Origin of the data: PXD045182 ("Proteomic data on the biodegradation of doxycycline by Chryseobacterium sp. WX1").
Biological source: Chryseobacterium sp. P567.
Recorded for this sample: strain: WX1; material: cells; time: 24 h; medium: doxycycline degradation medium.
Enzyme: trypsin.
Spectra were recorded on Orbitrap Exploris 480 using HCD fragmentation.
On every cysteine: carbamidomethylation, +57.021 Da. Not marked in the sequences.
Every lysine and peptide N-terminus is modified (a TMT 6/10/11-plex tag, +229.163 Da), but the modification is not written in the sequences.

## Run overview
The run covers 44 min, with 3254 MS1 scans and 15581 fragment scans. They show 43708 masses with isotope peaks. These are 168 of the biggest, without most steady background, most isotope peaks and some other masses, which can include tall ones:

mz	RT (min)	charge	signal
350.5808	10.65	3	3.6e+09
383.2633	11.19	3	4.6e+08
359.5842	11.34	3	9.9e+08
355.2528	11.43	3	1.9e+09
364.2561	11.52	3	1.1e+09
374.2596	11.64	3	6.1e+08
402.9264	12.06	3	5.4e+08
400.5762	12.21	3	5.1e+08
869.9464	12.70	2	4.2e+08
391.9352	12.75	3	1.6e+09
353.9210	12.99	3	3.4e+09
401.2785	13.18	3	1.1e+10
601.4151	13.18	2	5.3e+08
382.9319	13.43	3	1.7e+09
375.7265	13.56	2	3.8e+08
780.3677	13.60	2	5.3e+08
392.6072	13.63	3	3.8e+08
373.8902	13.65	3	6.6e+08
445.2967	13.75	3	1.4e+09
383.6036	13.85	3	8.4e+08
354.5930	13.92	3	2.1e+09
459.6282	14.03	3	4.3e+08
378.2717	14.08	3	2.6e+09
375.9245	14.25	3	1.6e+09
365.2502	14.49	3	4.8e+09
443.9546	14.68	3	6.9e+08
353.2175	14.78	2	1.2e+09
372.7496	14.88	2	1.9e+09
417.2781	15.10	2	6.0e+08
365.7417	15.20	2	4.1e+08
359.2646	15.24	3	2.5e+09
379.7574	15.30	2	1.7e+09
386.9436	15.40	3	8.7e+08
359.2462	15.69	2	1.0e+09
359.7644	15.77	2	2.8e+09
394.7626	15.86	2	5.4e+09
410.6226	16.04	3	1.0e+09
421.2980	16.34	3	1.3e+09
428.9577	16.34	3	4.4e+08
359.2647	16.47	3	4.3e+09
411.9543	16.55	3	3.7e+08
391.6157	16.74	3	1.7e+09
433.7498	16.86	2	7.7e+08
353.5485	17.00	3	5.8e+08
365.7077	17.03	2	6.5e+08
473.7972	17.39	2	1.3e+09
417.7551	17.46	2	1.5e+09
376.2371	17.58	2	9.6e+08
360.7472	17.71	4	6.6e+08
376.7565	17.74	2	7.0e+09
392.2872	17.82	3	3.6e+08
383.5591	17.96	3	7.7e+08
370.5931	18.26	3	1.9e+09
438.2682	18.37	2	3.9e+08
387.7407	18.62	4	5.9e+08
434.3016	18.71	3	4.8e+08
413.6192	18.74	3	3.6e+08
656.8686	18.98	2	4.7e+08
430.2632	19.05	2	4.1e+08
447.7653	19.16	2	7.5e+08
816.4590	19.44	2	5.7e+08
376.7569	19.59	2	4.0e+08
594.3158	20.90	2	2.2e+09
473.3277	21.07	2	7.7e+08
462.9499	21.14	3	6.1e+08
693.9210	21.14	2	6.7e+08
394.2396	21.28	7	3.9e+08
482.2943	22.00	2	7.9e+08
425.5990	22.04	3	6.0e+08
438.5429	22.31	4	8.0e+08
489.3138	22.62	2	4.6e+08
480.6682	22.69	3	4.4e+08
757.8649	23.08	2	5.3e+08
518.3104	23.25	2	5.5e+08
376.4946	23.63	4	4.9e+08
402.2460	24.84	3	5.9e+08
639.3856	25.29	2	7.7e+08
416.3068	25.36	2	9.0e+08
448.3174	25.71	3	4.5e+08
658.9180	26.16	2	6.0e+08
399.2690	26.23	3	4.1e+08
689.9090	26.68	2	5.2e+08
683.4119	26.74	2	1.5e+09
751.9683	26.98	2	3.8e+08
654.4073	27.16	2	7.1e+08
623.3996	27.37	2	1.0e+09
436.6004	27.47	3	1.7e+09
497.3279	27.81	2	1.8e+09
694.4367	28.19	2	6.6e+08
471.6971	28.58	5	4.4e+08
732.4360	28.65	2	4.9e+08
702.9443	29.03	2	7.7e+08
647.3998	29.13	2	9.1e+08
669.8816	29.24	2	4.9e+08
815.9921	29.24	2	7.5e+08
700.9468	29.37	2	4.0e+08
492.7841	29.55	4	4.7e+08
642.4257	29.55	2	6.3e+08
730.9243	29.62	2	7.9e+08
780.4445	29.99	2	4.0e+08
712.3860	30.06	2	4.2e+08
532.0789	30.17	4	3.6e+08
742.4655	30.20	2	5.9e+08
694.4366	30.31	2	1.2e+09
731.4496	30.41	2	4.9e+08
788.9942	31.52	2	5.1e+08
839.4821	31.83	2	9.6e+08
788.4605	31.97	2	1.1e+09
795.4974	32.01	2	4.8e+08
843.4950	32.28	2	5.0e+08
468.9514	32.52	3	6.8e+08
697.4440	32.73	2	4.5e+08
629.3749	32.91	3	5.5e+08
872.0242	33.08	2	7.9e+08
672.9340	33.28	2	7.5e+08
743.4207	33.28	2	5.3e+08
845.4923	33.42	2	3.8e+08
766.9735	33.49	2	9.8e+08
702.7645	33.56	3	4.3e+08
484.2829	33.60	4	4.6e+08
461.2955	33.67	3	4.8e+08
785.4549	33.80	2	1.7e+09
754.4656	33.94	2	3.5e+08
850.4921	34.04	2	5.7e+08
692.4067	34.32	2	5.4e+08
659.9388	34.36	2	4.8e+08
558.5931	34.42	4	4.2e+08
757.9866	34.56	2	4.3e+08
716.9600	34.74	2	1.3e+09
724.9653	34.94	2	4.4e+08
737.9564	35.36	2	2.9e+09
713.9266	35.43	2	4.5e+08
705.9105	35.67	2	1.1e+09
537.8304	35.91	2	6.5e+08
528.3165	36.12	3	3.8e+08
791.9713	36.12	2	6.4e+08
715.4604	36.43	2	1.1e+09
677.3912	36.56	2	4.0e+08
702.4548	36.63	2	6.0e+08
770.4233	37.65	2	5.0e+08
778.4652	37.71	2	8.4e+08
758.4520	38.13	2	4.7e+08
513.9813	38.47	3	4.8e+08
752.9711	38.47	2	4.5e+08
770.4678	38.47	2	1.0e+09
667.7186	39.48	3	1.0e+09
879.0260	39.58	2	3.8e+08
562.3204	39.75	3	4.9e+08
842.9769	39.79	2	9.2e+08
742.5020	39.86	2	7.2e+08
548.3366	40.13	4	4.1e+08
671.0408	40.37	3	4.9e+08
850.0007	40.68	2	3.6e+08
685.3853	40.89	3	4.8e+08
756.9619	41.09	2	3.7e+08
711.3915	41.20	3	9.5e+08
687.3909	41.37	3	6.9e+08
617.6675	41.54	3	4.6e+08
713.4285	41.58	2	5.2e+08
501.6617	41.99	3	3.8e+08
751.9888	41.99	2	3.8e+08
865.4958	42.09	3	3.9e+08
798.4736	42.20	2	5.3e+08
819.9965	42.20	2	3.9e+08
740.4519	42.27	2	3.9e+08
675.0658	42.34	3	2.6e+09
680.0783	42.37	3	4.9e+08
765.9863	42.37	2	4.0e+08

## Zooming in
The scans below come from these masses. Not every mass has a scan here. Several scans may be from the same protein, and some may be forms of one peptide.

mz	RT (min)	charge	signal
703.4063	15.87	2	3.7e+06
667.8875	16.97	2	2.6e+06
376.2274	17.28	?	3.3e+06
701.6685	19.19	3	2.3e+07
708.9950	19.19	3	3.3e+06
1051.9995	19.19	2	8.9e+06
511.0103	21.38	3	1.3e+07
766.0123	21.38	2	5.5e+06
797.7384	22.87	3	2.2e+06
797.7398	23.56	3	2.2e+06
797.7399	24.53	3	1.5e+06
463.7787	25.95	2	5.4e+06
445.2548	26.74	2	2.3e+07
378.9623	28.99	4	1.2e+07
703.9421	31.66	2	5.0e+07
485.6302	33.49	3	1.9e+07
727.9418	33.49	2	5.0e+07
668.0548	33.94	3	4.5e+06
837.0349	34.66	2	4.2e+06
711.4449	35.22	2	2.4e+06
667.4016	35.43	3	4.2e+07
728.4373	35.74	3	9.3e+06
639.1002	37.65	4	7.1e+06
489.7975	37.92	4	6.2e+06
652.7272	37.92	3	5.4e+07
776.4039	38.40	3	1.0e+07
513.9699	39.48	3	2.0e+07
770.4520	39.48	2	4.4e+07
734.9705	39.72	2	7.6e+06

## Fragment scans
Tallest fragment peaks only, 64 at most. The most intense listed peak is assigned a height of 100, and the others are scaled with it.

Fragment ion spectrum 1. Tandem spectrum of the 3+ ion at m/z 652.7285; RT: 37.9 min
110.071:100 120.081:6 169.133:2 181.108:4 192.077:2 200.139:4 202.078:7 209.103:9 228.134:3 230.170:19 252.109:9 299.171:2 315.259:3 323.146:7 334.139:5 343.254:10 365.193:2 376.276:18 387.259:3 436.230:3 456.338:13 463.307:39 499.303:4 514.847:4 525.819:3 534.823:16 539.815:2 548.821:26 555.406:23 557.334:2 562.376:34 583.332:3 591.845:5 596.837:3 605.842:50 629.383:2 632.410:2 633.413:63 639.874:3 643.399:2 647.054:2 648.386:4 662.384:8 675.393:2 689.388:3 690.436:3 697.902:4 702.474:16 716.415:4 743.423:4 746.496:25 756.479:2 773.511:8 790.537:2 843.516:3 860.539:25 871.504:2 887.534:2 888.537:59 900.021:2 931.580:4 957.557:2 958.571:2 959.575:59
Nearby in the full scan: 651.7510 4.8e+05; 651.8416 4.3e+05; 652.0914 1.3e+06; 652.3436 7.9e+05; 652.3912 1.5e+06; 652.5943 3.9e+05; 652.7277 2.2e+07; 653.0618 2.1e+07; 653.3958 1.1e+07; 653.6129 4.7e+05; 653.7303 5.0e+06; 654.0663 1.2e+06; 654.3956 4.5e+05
What it could be:
- LIVFADAHNIAVSK (0.99)
Ion assignments:
110.071  H immonium
120.081  F immonium
181.108  internal AH-CO
200.139  internal NI-CO
209.103  internal AH
228.134  internal NI
230.170  tag ion
252.109  internal HN
299.171  internal NIA
315.259  a1
323.146  internal AHN
334.139  internal FAD
343.254  b1
365.193  internal HNI
376.276  y1
436.230  internal AHNI
456.338  b2
463.307  y2
499.303  y7++
525.819  y8-H2O++
534.823  y8++
539.815  b8-H2O++
548.821  b8++
555.406  b3
562.376  y3
583.332  y9-H2O++
596.837  b9-H2O++
605.842  b9++
633.413  y4
647.054  p-NH3+++
662.384  b10++
689.388  b11-NH3++
697.902  b11++
702.474  b4
746.496  y5
773.511  b5
843.516  y6-NH3
860.539  y6
888.537  b6
931.580  a7
959.575  b7

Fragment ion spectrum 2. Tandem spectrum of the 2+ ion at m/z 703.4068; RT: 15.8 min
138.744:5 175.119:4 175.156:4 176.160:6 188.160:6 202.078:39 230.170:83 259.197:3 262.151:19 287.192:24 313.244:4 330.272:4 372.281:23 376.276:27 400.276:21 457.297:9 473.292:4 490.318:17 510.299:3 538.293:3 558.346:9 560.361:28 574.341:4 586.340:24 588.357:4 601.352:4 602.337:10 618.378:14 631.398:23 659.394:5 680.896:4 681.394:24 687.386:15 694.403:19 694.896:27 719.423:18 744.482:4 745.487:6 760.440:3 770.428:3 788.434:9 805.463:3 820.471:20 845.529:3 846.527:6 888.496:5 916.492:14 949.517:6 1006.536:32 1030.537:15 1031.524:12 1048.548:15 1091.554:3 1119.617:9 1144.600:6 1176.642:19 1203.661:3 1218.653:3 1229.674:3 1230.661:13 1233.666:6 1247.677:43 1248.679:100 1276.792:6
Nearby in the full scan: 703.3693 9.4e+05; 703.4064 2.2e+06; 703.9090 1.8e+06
What it could be:
- GIGETTQNK (0.99)
Ion assignments:
230.170  tag ion
259.197  a1
287.192  b1
372.281  a2
376.276  y1
400.276  b2
457.297  b3
473.292  y2-NH3
490.318  y2
558.346  a4
586.340  b4
601.352  y3-NH3
618.378  y3
659.394  a5
687.386  b5
694.403  p-H2O++
694.896  p-NH3++
719.423  y4
760.440  a6
770.428  b6-H2O
788.434  b6
820.471  y5
888.496  a7
916.492  b7
949.517  y6
1006.536  y7
1030.537  b8
1119.617  y8

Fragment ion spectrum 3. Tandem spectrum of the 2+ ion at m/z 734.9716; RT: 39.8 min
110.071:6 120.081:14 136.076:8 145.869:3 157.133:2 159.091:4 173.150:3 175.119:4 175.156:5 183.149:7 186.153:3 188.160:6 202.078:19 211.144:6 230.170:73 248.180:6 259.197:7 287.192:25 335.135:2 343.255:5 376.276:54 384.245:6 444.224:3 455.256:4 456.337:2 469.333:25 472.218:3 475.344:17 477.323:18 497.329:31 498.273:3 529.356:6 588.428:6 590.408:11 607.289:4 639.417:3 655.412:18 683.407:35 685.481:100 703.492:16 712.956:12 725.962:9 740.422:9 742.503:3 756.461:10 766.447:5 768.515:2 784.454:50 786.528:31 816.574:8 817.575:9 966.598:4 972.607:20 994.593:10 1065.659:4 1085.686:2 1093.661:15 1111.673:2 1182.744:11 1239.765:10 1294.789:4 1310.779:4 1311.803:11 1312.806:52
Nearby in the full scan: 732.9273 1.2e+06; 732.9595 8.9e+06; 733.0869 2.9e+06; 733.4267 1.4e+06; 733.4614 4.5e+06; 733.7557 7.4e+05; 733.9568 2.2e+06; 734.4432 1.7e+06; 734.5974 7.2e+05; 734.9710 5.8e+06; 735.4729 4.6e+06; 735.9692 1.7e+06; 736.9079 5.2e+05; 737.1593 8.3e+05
What it could be:
- GPIWTPLVK (0.99)
Ion assignments:
159.091  W immonium
183.149  internal PI-CO
211.144  internal PI
230.170  tag ion
259.197  a1
287.192  b1
376.276  y1
384.245  b2
469.333  a3
475.344  y2
497.329  b3
498.273  internal PIWT
588.428  y3
655.412  a4
683.407  b4
685.481  y4
725.962  p-H2O++
756.461  a5
766.447  b5-H2O
768.515  y5-H2O
784.454  b5
786.528  y5
966.598  a7
972.607  y6
994.593  b7
1065.659  a8
1085.686  y7
1093.661  b8
1182.744  y8

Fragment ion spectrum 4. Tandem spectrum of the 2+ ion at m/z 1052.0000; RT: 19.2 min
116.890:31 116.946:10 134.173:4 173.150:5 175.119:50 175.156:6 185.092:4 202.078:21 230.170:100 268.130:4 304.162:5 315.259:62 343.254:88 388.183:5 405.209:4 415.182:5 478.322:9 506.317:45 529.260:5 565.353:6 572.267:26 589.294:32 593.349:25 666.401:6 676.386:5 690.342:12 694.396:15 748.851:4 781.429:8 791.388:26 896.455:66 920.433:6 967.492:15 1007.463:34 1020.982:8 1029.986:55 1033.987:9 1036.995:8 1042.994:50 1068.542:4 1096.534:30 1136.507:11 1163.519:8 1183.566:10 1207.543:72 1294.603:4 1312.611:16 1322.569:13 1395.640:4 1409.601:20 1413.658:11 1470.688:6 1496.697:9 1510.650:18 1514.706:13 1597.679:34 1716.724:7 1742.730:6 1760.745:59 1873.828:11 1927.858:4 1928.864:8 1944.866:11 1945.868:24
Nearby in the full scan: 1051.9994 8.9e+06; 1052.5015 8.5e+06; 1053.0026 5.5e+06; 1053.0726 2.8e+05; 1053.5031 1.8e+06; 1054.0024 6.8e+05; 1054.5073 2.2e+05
What it could be:
- IYSTSDAESETTPSTER (0.99)
Ion assignments:
175.119  y1
185.092  internal PS
230.170  tag ion
304.162  y2
315.259  a1
343.254  b1
388.183  y3-NH3
405.209  y3
415.182  internal PSTE
478.322  a2
506.317  b2
565.353  a3
572.267  y5-NH3
589.294  y5
593.349  b3
666.401  a4
676.386  b4-H2O
690.342  y6
694.396  b4
781.429  b5
791.388  y7
896.455  b6
920.433  y8
967.492  b7
1007.463  y9
1042.994  p-H2O++
1068.542  a8
1096.534  b8
1136.507  y10
1183.566  b9
1207.543  y11
1294.603  b10-H2O
1312.611  b10
1322.569  y12
1395.640  b11-H2O
1409.601  y13
1413.658  b11
1496.697  b12-H2O
1510.650  y14
1514.706  b12
1597.679  y15
1742.730  y16-H2O
1760.745  y16
1928.864  b16

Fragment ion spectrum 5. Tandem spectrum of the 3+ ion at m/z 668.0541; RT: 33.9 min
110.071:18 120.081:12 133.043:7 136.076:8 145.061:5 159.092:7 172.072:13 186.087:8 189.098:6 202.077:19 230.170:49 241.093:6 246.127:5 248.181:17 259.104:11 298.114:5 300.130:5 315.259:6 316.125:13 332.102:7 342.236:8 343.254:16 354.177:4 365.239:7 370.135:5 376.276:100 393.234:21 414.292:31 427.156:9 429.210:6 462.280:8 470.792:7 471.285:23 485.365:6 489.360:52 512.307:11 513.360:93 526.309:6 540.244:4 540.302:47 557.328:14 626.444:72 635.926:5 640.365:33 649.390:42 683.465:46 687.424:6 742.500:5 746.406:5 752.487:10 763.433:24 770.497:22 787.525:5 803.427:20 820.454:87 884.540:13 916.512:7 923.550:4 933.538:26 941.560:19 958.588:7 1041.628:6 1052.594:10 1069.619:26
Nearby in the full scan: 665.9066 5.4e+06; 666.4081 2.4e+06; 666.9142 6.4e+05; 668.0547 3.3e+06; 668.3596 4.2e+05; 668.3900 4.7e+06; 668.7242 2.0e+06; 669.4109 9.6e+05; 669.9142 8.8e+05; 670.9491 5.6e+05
What it could be:
- IAVIGSNGQLGNCIK (0.99)
Ion assignments:
133.043  C(cam) immonium
145.061  internal GS
172.072  internal NG
186.087  internal GQ
230.170  tag ion
241.093  internal GSN-H2O
259.104  internal GSN
300.130  internal NGQ
315.259  a1
316.125  internal GSNG
332.102  internal GNC
343.254  b1
376.276  y1
414.292  b2
485.365  a3
489.360  y2
513.360  b3
626.444  b4
649.390  y3
683.465  b5
742.500  a6
746.406  y4-NH3
752.487  b6-H2O
763.433  y4
770.497  b6
803.427  y5-NH3
820.454  y5
884.540  b7
916.512  y6-NH3
923.550  b8-H2O
933.538  y6
941.560  b8
1041.628  a9
1052.594  b9-NH3
1069.619  b9

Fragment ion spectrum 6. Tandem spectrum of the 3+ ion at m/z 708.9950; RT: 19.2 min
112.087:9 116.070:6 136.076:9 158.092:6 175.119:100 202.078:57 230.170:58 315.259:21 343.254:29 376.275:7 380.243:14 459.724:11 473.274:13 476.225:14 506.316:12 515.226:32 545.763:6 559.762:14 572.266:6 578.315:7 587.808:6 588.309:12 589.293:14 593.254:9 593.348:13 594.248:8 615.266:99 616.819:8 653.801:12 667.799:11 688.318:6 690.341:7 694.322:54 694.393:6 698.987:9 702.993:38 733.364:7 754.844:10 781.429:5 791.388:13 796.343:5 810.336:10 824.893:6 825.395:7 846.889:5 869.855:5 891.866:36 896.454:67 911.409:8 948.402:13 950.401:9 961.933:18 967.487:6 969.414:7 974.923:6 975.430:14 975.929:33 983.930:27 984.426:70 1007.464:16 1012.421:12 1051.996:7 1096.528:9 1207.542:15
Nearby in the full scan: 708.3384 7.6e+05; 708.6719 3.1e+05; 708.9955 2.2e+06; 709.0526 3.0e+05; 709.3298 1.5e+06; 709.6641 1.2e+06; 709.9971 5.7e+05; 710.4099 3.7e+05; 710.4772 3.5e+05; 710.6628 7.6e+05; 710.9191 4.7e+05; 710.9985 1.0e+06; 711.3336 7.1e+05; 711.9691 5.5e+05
Against scan 4, the neutral mass is about 21.98 Da heavier. Shared peaks include that scan's b5, b6, b7, y1, y5, y6, y7 and y9.
What it could be:
- IYSTSDAESETTPSTER and a sodium ion in place of a proton (+21.982 Da), position not fixed by the fragments (0.90)
Ion assignments:
112.087  R-NH3 immonium
136.076  Y immonium
158.092  y1-NH3
175.119  y1
230.170  tag ion
315.259  a1
343.254  b1
506.316  b2
572.266  y5-NH3
589.293  y5
593.348  b3
615.266  y11++
690.341  y6
694.393  b4
702.993  p-H2O+++
781.429  b5
791.388  y7
810.336  y15++
891.866  y16++
896.454  b6
967.487  b7
1007.464  y9

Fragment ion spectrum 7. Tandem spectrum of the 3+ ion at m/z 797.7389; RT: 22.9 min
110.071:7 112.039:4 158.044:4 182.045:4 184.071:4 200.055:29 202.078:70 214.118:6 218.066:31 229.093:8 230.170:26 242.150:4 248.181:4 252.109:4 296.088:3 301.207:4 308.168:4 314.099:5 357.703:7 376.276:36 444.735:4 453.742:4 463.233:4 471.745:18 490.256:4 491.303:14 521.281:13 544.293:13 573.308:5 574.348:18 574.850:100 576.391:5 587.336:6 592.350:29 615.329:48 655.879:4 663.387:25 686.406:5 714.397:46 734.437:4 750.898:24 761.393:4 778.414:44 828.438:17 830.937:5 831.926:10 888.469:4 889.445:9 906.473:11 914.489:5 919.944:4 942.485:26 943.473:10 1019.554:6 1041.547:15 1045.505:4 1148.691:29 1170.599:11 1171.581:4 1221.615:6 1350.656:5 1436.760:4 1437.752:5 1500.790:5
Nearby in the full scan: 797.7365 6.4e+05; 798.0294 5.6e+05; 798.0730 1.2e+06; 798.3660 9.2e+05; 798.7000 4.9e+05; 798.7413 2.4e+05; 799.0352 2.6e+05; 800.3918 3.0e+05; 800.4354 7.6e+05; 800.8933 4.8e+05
What it could be:
- AENAVNNVEN[Deamidated]SLQN[Deamidated]ATDK (0.95)
Ion assignments:
214.118  internal VN
229.093  internal NN
230.170  tag ion
242.150  internal LQ
301.207  b1
376.276  y1
444.735  y6-H2O++
453.742  y6++
491.303  y2
544.293  b3
587.336  a4
592.350  y3
615.329  b4
663.387  y4
686.406  a5
714.397  b5
761.393  y5-NH3
778.414  y5
828.438  b6
888.469  y6-H2O
889.445  y6-NH3
906.473  y6
914.489  a7
942.485  b7
1019.554  y7
1041.547  b8
1170.599  b9
1221.615  y9
1350.656  y10

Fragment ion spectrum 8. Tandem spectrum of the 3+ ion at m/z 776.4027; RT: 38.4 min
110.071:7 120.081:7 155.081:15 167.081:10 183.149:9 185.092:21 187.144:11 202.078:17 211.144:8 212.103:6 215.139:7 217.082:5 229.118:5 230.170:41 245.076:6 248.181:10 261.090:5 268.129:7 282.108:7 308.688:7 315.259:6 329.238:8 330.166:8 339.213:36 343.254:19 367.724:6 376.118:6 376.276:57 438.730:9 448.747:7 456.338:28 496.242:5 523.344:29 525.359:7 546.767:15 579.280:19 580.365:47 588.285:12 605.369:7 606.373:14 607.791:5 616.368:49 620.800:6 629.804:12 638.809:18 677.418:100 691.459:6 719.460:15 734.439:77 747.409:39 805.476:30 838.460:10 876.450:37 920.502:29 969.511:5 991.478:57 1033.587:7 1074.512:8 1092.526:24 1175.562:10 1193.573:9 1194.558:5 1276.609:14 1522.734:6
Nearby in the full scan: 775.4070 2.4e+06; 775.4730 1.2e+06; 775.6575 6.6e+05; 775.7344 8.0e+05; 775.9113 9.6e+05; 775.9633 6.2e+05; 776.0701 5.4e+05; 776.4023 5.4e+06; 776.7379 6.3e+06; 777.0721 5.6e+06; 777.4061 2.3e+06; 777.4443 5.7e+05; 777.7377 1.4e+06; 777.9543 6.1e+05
What it could be:
- IICMEDTTTLDAGPGFK (0.99)
Ion assignments:
120.081  F immonium
155.081  internal GP
187.144  internal TL-CO
212.103  internal GPG
215.139  internal TL
217.082  internal DT
229.118  internal LD
230.170  tag ion
245.076  internal ED
261.090  internal ME
315.259  a1
330.166  internal TLD
339.213  y4++
343.254  b1
367.724  y5++
376.118  internal MED
376.276  y1
456.338  b2
523.344  y2
580.365  y3
616.368  b3
677.418  y4
734.439  y5
747.409  b4
805.476  y6
876.450  b5
920.502  y7
991.478  b6
1033.587  y8
1074.512  b7-H2O
1092.526  b7
1175.562  b8-H2O
1193.573  b8
1276.609  b9-H2O
1522.734  b11

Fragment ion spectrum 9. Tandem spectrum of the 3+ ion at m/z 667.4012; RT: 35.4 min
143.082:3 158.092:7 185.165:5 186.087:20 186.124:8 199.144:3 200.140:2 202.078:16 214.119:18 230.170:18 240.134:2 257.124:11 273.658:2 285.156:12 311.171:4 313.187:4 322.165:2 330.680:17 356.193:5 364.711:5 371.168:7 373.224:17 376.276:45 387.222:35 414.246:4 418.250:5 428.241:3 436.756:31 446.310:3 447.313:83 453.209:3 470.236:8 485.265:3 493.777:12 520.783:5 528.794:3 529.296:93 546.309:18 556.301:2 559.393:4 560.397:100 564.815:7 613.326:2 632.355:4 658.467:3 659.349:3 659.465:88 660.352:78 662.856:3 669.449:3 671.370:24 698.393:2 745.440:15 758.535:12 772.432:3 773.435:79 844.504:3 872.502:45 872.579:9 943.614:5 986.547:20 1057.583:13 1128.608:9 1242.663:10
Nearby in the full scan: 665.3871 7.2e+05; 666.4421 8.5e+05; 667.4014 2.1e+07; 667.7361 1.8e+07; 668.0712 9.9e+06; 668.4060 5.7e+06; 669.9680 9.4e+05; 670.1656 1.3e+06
What it could be:
- STQNIVNAANVVIAK (0.99)
Ion assignments:
143.082  internal AA
158.092  internal NA-CO
186.087  internal NA
186.124  internal VN-CO
199.144  internal VV
214.119  internal VN
230.170  tag ion
257.124  internal NAA
285.156  internal VNA
313.187  internal NVV
356.193  internal QNI
371.168  internal NAAN
376.276  y1
418.250  b2
447.313  y2
546.309  b3
560.397  y3
632.355  a4
659.465  y4
660.352  b4
745.440  a5
758.535  y5
773.435  b5
844.504  a6
872.502  b6
872.579  y6
943.614  y7
986.547  b7
1057.583  b8
1242.663  b10

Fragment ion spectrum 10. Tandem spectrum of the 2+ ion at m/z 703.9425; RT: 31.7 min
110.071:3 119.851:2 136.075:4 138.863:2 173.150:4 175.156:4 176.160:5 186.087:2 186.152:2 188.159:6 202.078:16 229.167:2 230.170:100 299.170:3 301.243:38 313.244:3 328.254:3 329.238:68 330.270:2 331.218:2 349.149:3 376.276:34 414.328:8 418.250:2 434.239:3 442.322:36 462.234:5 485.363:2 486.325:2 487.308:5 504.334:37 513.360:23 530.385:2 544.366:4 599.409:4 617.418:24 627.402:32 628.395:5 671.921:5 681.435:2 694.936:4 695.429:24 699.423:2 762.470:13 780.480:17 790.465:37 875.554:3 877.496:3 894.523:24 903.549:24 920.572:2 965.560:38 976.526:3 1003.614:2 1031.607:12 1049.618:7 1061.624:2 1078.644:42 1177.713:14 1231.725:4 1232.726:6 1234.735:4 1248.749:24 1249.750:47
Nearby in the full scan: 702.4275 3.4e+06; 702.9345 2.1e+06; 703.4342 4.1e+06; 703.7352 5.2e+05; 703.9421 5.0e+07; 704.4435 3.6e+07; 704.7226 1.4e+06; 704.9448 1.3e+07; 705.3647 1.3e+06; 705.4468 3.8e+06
What it could be:
- VIANYIQK (0.99)
Ion assignments:
136.075  Y immonium
186.087  internal AN
230.170  tag ion
299.170  internal IAN
301.243  a1
329.238  b1
349.149  internal ANY
376.276  y1
414.328  a2
442.322  b2
462.234  internal IANY
485.363  a3
486.325  y2-H2O
487.308  y2-NH3
504.334  y2
513.360  b3
599.409  y3-H2O
617.418  y3
627.402  b4
694.936  p-H2O++
695.429  p-NH3++
762.470  y4-H2O
780.480  y4
790.465  b5
875.554  a6
877.496  y5-NH3
894.523  y5
903.549  b6
965.560  y6
1003.614  a7
1031.607  b7
1061.624  y7-NH3
1078.644  y7

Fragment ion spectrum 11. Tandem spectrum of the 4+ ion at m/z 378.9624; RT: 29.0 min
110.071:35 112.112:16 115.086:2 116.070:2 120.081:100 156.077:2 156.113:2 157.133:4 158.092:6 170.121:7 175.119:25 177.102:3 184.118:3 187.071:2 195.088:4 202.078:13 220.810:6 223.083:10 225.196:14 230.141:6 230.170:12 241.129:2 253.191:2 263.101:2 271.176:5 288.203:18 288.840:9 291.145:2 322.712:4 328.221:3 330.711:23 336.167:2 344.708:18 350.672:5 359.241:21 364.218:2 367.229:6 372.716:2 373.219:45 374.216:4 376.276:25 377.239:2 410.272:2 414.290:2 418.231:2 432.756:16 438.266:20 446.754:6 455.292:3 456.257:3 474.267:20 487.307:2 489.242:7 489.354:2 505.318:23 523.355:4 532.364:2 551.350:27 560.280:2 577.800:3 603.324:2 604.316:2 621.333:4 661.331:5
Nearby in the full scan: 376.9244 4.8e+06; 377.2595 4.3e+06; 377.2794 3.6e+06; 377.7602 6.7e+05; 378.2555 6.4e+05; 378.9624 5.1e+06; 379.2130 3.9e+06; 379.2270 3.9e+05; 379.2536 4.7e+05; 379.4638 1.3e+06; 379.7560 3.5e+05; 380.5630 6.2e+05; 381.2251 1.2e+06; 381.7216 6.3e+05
What it could be:
- HALHGFFDALR (0.99)
Ion assignments:
110.071  H immonium
120.081  F immonium
158.092  y1-NH3
175.119  y1
184.118  b1++
187.071  internal DA
195.088  internal HG
230.141  b4+++
230.170  tag ion
263.101  internal FD
271.176  y2-NH3
288.203  y2
344.708  b4++
359.241  y3
364.218  b5-H2O++
367.229  b1
373.219  b5++
410.272  a2
438.266  b2
446.754  b6++
456.257  y4-H2O
474.267  y4
523.355  a3
551.350  b3
577.800  b8++
603.324  y5-H2O
621.333  y5

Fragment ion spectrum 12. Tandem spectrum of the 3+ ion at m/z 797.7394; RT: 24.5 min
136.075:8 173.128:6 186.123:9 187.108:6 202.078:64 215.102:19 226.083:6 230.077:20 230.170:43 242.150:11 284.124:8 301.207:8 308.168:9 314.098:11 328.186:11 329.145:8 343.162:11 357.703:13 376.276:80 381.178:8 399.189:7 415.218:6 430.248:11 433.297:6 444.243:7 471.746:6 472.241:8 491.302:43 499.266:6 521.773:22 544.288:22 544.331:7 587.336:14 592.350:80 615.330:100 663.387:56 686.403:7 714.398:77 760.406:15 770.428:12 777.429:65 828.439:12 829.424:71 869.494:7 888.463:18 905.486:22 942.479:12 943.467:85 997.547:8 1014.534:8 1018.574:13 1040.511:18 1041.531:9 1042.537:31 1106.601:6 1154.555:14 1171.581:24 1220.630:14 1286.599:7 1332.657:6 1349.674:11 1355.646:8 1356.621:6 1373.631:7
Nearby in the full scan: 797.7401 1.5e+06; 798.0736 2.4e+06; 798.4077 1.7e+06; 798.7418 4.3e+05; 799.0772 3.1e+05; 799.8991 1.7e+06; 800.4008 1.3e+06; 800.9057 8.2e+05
Same precursor as scan 7, but 2 min later. A modification may sit on another residue here, which would move the fragments between the two sites. Recurring here: scan 7's b1, b3, b4, b5, y1, y2, y3 and y4.
What it could be:
- AENAVN[Deamidated]NVEN[Deamidated]SLQNATDK (0.85)
- AENAVNN[Deamidated]VEN[Deamidated]SLQNATDK (0.10)
These differ only in where the modification sits.
Ion assignments (best match):
187.108  internal VN[Deamidated]-CO
215.102  internal VN[Deamidated]
230.077  internal N[Deamidated]N
230.170  tag ion
242.150  internal LQ
301.207  b1
329.145  internal VN[Deamidated]N
343.162  internal NVE
376.276  y1
430.248  b2
444.243  y6-H2O++
491.302  y2
544.288  b3
587.336  a4
592.350  y3
615.330  b4
663.387  y4
686.403  a5
714.398  b5
760.406  y5-NH3
777.429  y5
829.424  b6
888.463  y6-NH3
905.486  y6
943.467  b7
1014.534  a8
1018.574  y7
1042.537  b8
1154.555  b9-NH3
1171.581  b9
1220.630  y9
1286.599  b10
1332.657  y10-NH3
1349.674  y10
1356.621  b11-NH3
1373.631  b11

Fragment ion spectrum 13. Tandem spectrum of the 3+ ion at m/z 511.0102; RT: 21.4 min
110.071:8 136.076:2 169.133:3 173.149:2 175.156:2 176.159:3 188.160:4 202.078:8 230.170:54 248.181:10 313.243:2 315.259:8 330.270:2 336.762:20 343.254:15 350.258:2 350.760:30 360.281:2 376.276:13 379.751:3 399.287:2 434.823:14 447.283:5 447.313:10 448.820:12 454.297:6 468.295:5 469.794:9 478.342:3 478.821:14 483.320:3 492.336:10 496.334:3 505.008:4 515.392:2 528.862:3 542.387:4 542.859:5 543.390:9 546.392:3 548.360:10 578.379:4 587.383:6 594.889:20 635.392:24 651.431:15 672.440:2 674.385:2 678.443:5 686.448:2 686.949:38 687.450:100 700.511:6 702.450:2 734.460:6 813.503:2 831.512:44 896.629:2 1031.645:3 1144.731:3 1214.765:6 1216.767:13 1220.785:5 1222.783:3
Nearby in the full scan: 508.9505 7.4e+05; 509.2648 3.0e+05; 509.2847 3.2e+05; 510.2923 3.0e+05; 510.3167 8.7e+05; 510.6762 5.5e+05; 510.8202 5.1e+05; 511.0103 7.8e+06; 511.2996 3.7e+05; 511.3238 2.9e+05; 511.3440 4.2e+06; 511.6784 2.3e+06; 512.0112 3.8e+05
What it could be:
- LKPVSTAK (0.99)
Ion assignments:
230.170  tag ion
315.259  a1
343.254  b1
350.760  b2++
376.276  y1
399.287  b3++
447.313  y2
448.820  b4++
492.336  b5++
505.008  p-H2O+++
542.859  b6++
548.360  y3
578.379  b7++
594.889  y7++
635.392  y4
700.511  b2
734.460  y5
813.503  y6-H2O
831.512  y6
896.629  b4

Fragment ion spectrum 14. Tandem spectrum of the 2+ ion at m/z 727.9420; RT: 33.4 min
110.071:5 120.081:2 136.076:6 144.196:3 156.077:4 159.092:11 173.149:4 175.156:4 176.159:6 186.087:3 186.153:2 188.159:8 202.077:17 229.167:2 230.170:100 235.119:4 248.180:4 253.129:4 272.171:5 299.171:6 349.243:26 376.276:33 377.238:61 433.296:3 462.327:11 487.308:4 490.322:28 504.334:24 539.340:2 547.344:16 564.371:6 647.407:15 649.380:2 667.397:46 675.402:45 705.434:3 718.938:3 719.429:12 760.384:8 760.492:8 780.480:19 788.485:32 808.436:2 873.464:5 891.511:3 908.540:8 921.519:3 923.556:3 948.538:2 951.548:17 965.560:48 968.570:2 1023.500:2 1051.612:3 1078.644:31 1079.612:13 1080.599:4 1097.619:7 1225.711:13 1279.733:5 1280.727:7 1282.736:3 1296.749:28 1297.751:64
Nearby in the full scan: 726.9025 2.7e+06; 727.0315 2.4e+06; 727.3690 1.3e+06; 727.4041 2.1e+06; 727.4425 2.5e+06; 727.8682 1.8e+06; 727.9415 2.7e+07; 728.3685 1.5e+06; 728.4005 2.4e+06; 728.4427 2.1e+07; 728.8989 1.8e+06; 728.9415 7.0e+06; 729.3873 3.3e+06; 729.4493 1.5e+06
What it could be:
- FIGQIYQK (0.99)
Ion assignments:
120.081  F immonium
136.076  Y immonium
186.087  internal GQ
230.170  tag ion
299.171  internal IGQ
349.243  a1
376.276  y1
377.238  b1
462.327  a2
487.308  y2-NH3
490.322  b2
504.334  y2
547.344  b3
647.407  a4
667.397  y3
675.402  b4
718.938  p-H2O++
719.429  p-NH3++
760.492  a5
780.480  y4
788.485  b5
891.511  y5-NH3
908.540  y5
923.556  a6
948.538  y6-NH3
951.548  b6
965.560  y6
1051.612  a7
1078.644  y7
1079.612  b7

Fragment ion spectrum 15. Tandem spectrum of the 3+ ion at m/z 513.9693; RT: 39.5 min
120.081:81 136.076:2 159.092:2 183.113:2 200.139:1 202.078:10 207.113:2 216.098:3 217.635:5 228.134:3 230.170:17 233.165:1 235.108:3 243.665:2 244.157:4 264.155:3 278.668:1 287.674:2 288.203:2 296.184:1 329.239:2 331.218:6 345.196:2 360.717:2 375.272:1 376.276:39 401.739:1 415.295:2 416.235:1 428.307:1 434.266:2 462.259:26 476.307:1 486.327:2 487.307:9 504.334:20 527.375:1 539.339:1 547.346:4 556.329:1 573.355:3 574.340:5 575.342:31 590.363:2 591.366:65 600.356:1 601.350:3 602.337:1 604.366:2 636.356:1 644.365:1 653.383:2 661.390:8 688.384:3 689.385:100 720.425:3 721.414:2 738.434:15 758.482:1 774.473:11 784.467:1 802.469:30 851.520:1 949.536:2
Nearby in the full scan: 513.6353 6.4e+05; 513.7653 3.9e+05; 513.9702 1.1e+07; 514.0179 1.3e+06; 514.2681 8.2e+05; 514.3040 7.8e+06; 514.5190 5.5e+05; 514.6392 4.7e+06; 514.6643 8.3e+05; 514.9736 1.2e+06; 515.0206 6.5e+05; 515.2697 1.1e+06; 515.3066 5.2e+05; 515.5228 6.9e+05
What it could be:
- TMLNLFSQK (0.99)
Ion assignments:
120.081  F immonium
200.139  internal LN-CO
207.113  internal FS-CO
216.098  internal SQ
228.134  internal LN
230.170  tag ion
235.108  internal FS
244.157  y2-NH3++
287.674  y3-NH3++
296.184  y3++
331.218  b1
360.717  y4-H2O++
376.276  y1
434.266  a2
462.259  b2
486.327  y2-H2O
487.307  y2-NH3
504.334  y2
547.346  a3
573.355  y3-H2O
574.340  y3-NH3
575.342  b3
591.366  y3
661.390  a4
689.385  b4
720.425  y4-H2O
721.414  y4-NH3
738.434  y4
774.473  a5
802.469  b5
851.520  y5
949.536  b6

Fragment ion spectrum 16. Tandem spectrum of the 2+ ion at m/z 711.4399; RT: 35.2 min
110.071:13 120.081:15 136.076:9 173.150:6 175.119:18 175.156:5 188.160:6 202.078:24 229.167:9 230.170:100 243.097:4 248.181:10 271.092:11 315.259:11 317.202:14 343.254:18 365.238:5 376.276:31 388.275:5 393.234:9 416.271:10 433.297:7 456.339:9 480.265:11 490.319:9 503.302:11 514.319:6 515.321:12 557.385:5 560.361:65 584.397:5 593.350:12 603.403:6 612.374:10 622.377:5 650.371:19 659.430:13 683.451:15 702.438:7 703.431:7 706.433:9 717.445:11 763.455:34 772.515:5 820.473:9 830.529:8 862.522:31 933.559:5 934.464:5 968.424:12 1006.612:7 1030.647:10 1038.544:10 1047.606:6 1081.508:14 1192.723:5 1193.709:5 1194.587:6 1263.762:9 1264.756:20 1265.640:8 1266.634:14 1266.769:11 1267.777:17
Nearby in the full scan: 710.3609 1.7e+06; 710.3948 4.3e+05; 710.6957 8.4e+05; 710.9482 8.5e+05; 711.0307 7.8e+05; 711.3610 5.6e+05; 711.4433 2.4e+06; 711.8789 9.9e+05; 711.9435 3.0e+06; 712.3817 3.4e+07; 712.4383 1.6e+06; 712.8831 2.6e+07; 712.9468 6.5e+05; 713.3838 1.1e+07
What it could be:
- SVSFLVPSK (0.99)
Ion assignments:
120.081  F immonium
230.170  tag ion
317.202  b1
376.276  y1
388.275  a2
416.271  b2
503.302  b3
560.361  y3
622.377  a4
650.371  b4
659.430  y4
702.438  p-H2O++
763.455  b5
772.515  y5
862.522  b6
1006.612  y7

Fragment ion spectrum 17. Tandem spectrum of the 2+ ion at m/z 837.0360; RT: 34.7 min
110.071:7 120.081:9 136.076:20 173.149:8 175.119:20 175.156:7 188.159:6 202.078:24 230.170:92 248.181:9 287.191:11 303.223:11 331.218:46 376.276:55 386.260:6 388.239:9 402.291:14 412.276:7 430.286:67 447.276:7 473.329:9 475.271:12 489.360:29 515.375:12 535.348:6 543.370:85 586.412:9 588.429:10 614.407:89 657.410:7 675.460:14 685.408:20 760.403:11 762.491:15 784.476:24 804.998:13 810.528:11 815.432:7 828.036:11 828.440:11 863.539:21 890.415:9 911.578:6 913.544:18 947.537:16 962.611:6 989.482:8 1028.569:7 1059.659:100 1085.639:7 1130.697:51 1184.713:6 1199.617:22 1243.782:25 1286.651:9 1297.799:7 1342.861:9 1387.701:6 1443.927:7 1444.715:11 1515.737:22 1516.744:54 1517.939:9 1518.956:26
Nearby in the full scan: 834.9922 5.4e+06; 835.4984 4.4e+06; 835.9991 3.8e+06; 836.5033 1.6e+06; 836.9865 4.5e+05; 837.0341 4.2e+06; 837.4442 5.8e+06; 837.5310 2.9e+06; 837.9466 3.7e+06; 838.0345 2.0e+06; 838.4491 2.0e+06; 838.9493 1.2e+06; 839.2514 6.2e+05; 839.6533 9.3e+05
What it could be:
- TVIAPVTSSVLK (0.99)
Ion assignments:
230.170  tag ion
303.223  a1
331.218  b1
376.276  y1
402.291  a2
412.276  b2-H2O
430.286  b2
489.360  y2
515.375  a3
543.370  b3
586.412  a4
588.429  y3
614.407  b4
675.460  y4
762.491  y5
810.528  b6
828.036  p-H2O++
863.539  y6
911.578  b7
962.611  y7
1059.659  y8
1085.639  b9
1130.697  y9
1184.713  b10
1243.782  y10
1297.799  b11
1342.861  y11

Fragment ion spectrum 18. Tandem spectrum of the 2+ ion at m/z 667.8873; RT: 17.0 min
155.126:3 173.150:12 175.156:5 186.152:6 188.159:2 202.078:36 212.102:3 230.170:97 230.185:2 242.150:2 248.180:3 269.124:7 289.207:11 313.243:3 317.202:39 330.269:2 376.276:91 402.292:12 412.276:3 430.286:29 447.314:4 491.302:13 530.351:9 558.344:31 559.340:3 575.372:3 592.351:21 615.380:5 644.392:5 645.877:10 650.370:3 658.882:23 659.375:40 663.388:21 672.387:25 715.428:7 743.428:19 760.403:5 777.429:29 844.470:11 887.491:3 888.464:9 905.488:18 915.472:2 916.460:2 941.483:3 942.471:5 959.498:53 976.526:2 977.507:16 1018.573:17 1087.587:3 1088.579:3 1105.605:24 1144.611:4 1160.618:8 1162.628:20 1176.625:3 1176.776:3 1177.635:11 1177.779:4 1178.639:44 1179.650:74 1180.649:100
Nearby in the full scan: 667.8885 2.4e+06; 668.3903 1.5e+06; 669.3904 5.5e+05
Relative to scan 7, the neutral mass is about 1056.43 Da lighter. Recurring here: that scan's y1, y2, y3 and y4.
What it could be:
- SLQNATDK (0.99)
Ion assignments:
230.170  tag ion
242.150  internal LQ
289.207  a1
317.202  b1
376.276  y1
402.292  a2
412.276  b2-H2O
430.286  b2
491.302  y2
530.351  a3
558.344  b3
592.351  y3
644.392  a4
658.882  p-H2O++
659.375  p-NH3++
663.388  y4
672.387  b4
715.428  a5
743.428  b5
760.403  y5-NH3
777.429  y5
844.470  b6
888.464  y6-NH3
905.488  y6
941.483  b7-H2O
942.471  b7-NH3
959.498  b7
1018.573  y7

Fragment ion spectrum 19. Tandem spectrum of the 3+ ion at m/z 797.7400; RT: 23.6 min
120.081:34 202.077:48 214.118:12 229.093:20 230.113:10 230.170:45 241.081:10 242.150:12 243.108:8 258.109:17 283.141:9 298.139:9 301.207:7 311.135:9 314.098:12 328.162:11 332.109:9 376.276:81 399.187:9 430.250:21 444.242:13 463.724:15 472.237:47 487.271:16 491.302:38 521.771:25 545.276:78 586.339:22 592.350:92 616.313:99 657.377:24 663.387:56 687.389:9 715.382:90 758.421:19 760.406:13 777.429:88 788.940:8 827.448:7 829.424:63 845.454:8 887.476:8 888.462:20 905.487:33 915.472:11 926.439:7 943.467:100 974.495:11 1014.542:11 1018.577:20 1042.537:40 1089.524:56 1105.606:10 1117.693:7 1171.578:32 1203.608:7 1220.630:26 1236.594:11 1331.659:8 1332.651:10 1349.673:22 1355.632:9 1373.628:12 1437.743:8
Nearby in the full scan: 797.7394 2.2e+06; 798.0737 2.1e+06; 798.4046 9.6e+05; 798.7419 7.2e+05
The same precursor as scan 12. A modification may sit on another residue here, which would move the fragments between the two sites. Recurring here: that scan's y2, y3, y4, y5, y6, y7, y9 and y10.
What it could be:
- AEN[Deamidated]AVNNVEN[Deamidated]SLQNATDK (0.99)
Ion assignments:
214.118  internal VN
229.093  internal NN
230.170  tag ion
242.150  internal LQ
243.108  internal QN
301.207  b1
314.098  internal EN[Deamidated]S-H2O
328.162  internal VNN
332.109  internal EN[Deamidated]S
376.276  y1
430.250  b2
444.242  y6-H2O++
491.302  y2
545.276  b3
592.350  y3
616.313  b4
663.387  y4
687.389  a5
715.382  b5
760.406  y5-NH3
777.429  y5
829.424  b6
887.476  y6-H2O
905.487  y6
915.472  a7
926.439  b7-NH3
943.467  b7
1014.542  a8
1018.577  y7
1042.537  b8
1105.606  y8
1171.578  b9
1203.608  y9-NH3
1220.630  y9
1331.659  y10-H2O
1332.651  y10-NH3
1349.673  y10
1355.632  b11-H2O
1373.628  b11

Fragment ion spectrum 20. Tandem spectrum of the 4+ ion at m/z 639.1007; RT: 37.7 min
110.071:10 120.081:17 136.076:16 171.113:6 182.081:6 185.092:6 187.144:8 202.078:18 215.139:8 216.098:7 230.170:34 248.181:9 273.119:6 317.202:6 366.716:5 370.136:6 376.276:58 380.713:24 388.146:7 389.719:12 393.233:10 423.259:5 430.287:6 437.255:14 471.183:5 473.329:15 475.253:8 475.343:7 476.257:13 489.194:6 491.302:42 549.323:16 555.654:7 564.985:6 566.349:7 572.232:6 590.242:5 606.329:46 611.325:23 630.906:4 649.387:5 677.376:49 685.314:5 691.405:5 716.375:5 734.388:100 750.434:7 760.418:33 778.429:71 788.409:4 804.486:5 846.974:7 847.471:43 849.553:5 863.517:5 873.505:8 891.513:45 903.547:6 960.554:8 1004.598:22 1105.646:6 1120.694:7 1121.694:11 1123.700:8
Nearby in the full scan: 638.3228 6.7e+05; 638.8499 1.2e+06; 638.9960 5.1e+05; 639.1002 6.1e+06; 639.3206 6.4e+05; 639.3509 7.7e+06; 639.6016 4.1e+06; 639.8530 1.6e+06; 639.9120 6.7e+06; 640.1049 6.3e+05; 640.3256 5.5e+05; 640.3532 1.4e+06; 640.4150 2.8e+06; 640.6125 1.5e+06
What it could be:
- YVGQTLITTDGNTLLGADDK (0.99)
Ion assignments:
136.076  Y immonium
171.113  internal LG
187.144  internal TL-CO
215.139  internal TL
216.098  internal NT
230.170  tag ion
273.119  internal GNT
376.276  y1
388.146  internal TDGN
393.233  b1
491.302  y2
549.323  b3
606.329  y3
649.387  a4
677.376  b4
716.375  y5-H2O
734.388  y5
750.434  a5
760.418  b5-H2O
778.429  b5
847.471  y6
863.517  a6
873.505  b6-H2O
891.513  b6
960.554  y7
1004.598  b7
1105.646  b8

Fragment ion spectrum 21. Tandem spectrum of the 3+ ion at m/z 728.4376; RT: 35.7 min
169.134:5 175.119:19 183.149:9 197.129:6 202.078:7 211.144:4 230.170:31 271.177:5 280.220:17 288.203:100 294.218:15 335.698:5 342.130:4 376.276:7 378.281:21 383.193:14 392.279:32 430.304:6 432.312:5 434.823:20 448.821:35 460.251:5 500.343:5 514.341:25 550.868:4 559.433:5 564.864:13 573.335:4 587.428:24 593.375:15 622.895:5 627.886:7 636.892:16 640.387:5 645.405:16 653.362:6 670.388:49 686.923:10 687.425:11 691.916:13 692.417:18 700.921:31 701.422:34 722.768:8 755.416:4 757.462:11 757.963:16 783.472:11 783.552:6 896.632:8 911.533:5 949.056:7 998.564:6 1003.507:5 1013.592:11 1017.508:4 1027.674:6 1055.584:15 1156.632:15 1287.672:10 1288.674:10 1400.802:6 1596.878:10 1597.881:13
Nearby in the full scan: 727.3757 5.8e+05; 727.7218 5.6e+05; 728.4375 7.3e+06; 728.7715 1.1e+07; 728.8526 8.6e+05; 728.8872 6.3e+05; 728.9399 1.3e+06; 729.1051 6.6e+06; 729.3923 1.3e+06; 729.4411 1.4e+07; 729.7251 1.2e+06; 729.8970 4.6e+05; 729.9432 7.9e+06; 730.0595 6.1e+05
What it could be:
- KPVIMTGSQLPIGDLR (0.99)
Ion assignments:
169.134  internal PV-CO
175.119  y1
183.149  internal LP-CO
197.129  internal PV
211.144  internal LP
230.170  tag ion
271.177  y2-NH3
288.203  y2
294.218  b1++
335.698  y6++
383.193  internal PIGD
392.279  b3++
448.821  b4++
460.251  y4
514.341  b5++
559.433  a1
564.864  b6++
573.335  y5
587.428  b1
593.375  b7++
627.886  b8-H2O++
636.892  b8++
653.362  y6-NH3
670.388  y6
691.916  b9-H2O++
692.417  b9-H2O++ M+1
700.921  b9++
701.422  b9++ M+1
722.768  p-NH3+++
757.462  b10++
757.963  b10++ M+1
783.472  y7
783.552  b3
896.632  b4
911.533  y8
998.564  y9
1027.674  b5
1055.584  y10
1156.632  y11
1287.672  y12
1288.674  y12 M+1
1596.878  y15
1597.881  y15 M+1

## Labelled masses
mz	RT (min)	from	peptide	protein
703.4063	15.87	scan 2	GIGETTQNK	DNA 3'-5' helicase (A0A411DQ55)
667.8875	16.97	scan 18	SLQNATDK	YtxH domain-containing protein (A0A411DTF5)
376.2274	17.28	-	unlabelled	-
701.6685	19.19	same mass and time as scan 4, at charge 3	IYSTSDAESETTPSTER	pepT
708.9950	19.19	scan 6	IYSTSDAESETTPSTER + a sodium ion in place of a proton (+21.982 Da) (site open)	pepT
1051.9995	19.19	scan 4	IYSTSDAESETTPSTER	pepT
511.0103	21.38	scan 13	LKPVSTAK	DNA 3'-5' helicase (A0A411DQ55)
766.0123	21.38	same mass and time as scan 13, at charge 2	LKPVSTAK	DNA 3'-5' helicase (A0A411DQ55)
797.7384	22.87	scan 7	AENAVNNVEN[Deamidated]SLQN[Deamidated]ATDK	YtxH domain-containing protein (A0A411DTF5)
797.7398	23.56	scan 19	AEN[Deamidated]AVNNVEN[Deamidated]SLQNATDK	YtxH domain-containing protein (A0A411DTF5)
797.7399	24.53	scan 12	AENAVN[Deamidated]NVEN[Deamidated]SLQNATDK (site uncertain)	YtxH domain-containing protein (A0A411DTF5)
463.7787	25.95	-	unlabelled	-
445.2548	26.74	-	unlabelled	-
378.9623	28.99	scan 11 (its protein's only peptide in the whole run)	HALHGFFDALR	SDR family oxidoreductase (A0AAD1DXA7) (rests on one peptide)
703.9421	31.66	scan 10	VIANYIQK	Asparaginase (A0A411DPZ7)
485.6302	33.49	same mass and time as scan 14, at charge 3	FIGQIYQK	DNA 3'-5' helicase (A0A411DQ55)
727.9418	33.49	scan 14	FIGQIYQK	DNA 3'-5' helicase (A0A411DQ55)
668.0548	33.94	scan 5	IAVIGSNGQLGNCIK	rfbD
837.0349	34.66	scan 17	TVIAPVTSSVLK	Gliding motility-associated C-terminal domain-containing protein (A0A411DRC3)
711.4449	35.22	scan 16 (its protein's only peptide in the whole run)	SVSFLVPSK	Uncharacterized protein (A0A411DPA4) (rests on one peptide)
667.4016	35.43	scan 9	STQNIVNAANVVIAK	DNA 3'-5' helicase (A0A411DQ55)
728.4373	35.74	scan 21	KPVIMTGSQLPIGDLR	Asparaginase (A0A411DPZ7)
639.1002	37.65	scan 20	YVGQTLITTDGNTLLGADDK	pepT
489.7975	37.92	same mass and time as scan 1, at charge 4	LIVFADAHNIAVSK	DNA 3'-5' helicase (A0A411DQ55)
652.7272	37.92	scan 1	LIVFADAHNIAVSK	DNA 3'-5' helicase (A0A411DQ55)
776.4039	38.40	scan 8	IICMEDTTTLDAGPGFK	Gliding motility-associated C-terminal domain-containing protein (A0A411DRC3)
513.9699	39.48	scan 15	TMLNLFSQK	rfbD
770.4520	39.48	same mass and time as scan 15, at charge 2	TMLNLFSQK	rfbD
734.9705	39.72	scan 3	GPIWTPLVK	SDR family oxidoreductase (A0A411DM69)

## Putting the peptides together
- Scans 1, 2, 9, 13 and 14: 5 peptides of DNA 3'-5' helicase (EU348_15450, A0A411DQ55, Chryseobacterium indologenes). These scans cover residues 173-180, 289-303, 422-444 and 706-713 of its 776 residues.
- Scans 4, 6 and 20: 2 peptides of Peptidase T (pepT, A0A411DRV4, Chryseobacterium indologenes). These scans cover residues 24-40 and 135-154 of its 415 residues.
- Scans 5 and 15: 2 peptides of dTDP-4-dehydrorhamnose reductase (rfbD, A0A411DNR5, Chryseobacterium indologenes). These scans cover residues 4-18 and 165-173 of its 287 residues.
- Scans 7, 12, 18 and 19: 2 peptides of YtxH domain-containing protein (EU348_21415, A0A411DTF5, Chryseobacterium indologenes). These scans cover residues 9-26 of its 99 residues.
- Scans 8 and 17: 2 peptides of Gliding motility-associated C-terminal domain-containing protein (EU348_17505, A0A411DRC3, Chryseobacterium indologenes). These scans cover residues 457-468 and 471-487 of its 690 residues.
- Scans 10 and 21: 2 peptides of Asparaginase (EU348_15190, A0A411DPZ7, Chryseobacterium indologenes). These scans cover residues 68-75 and 108-123 of its 338 residues.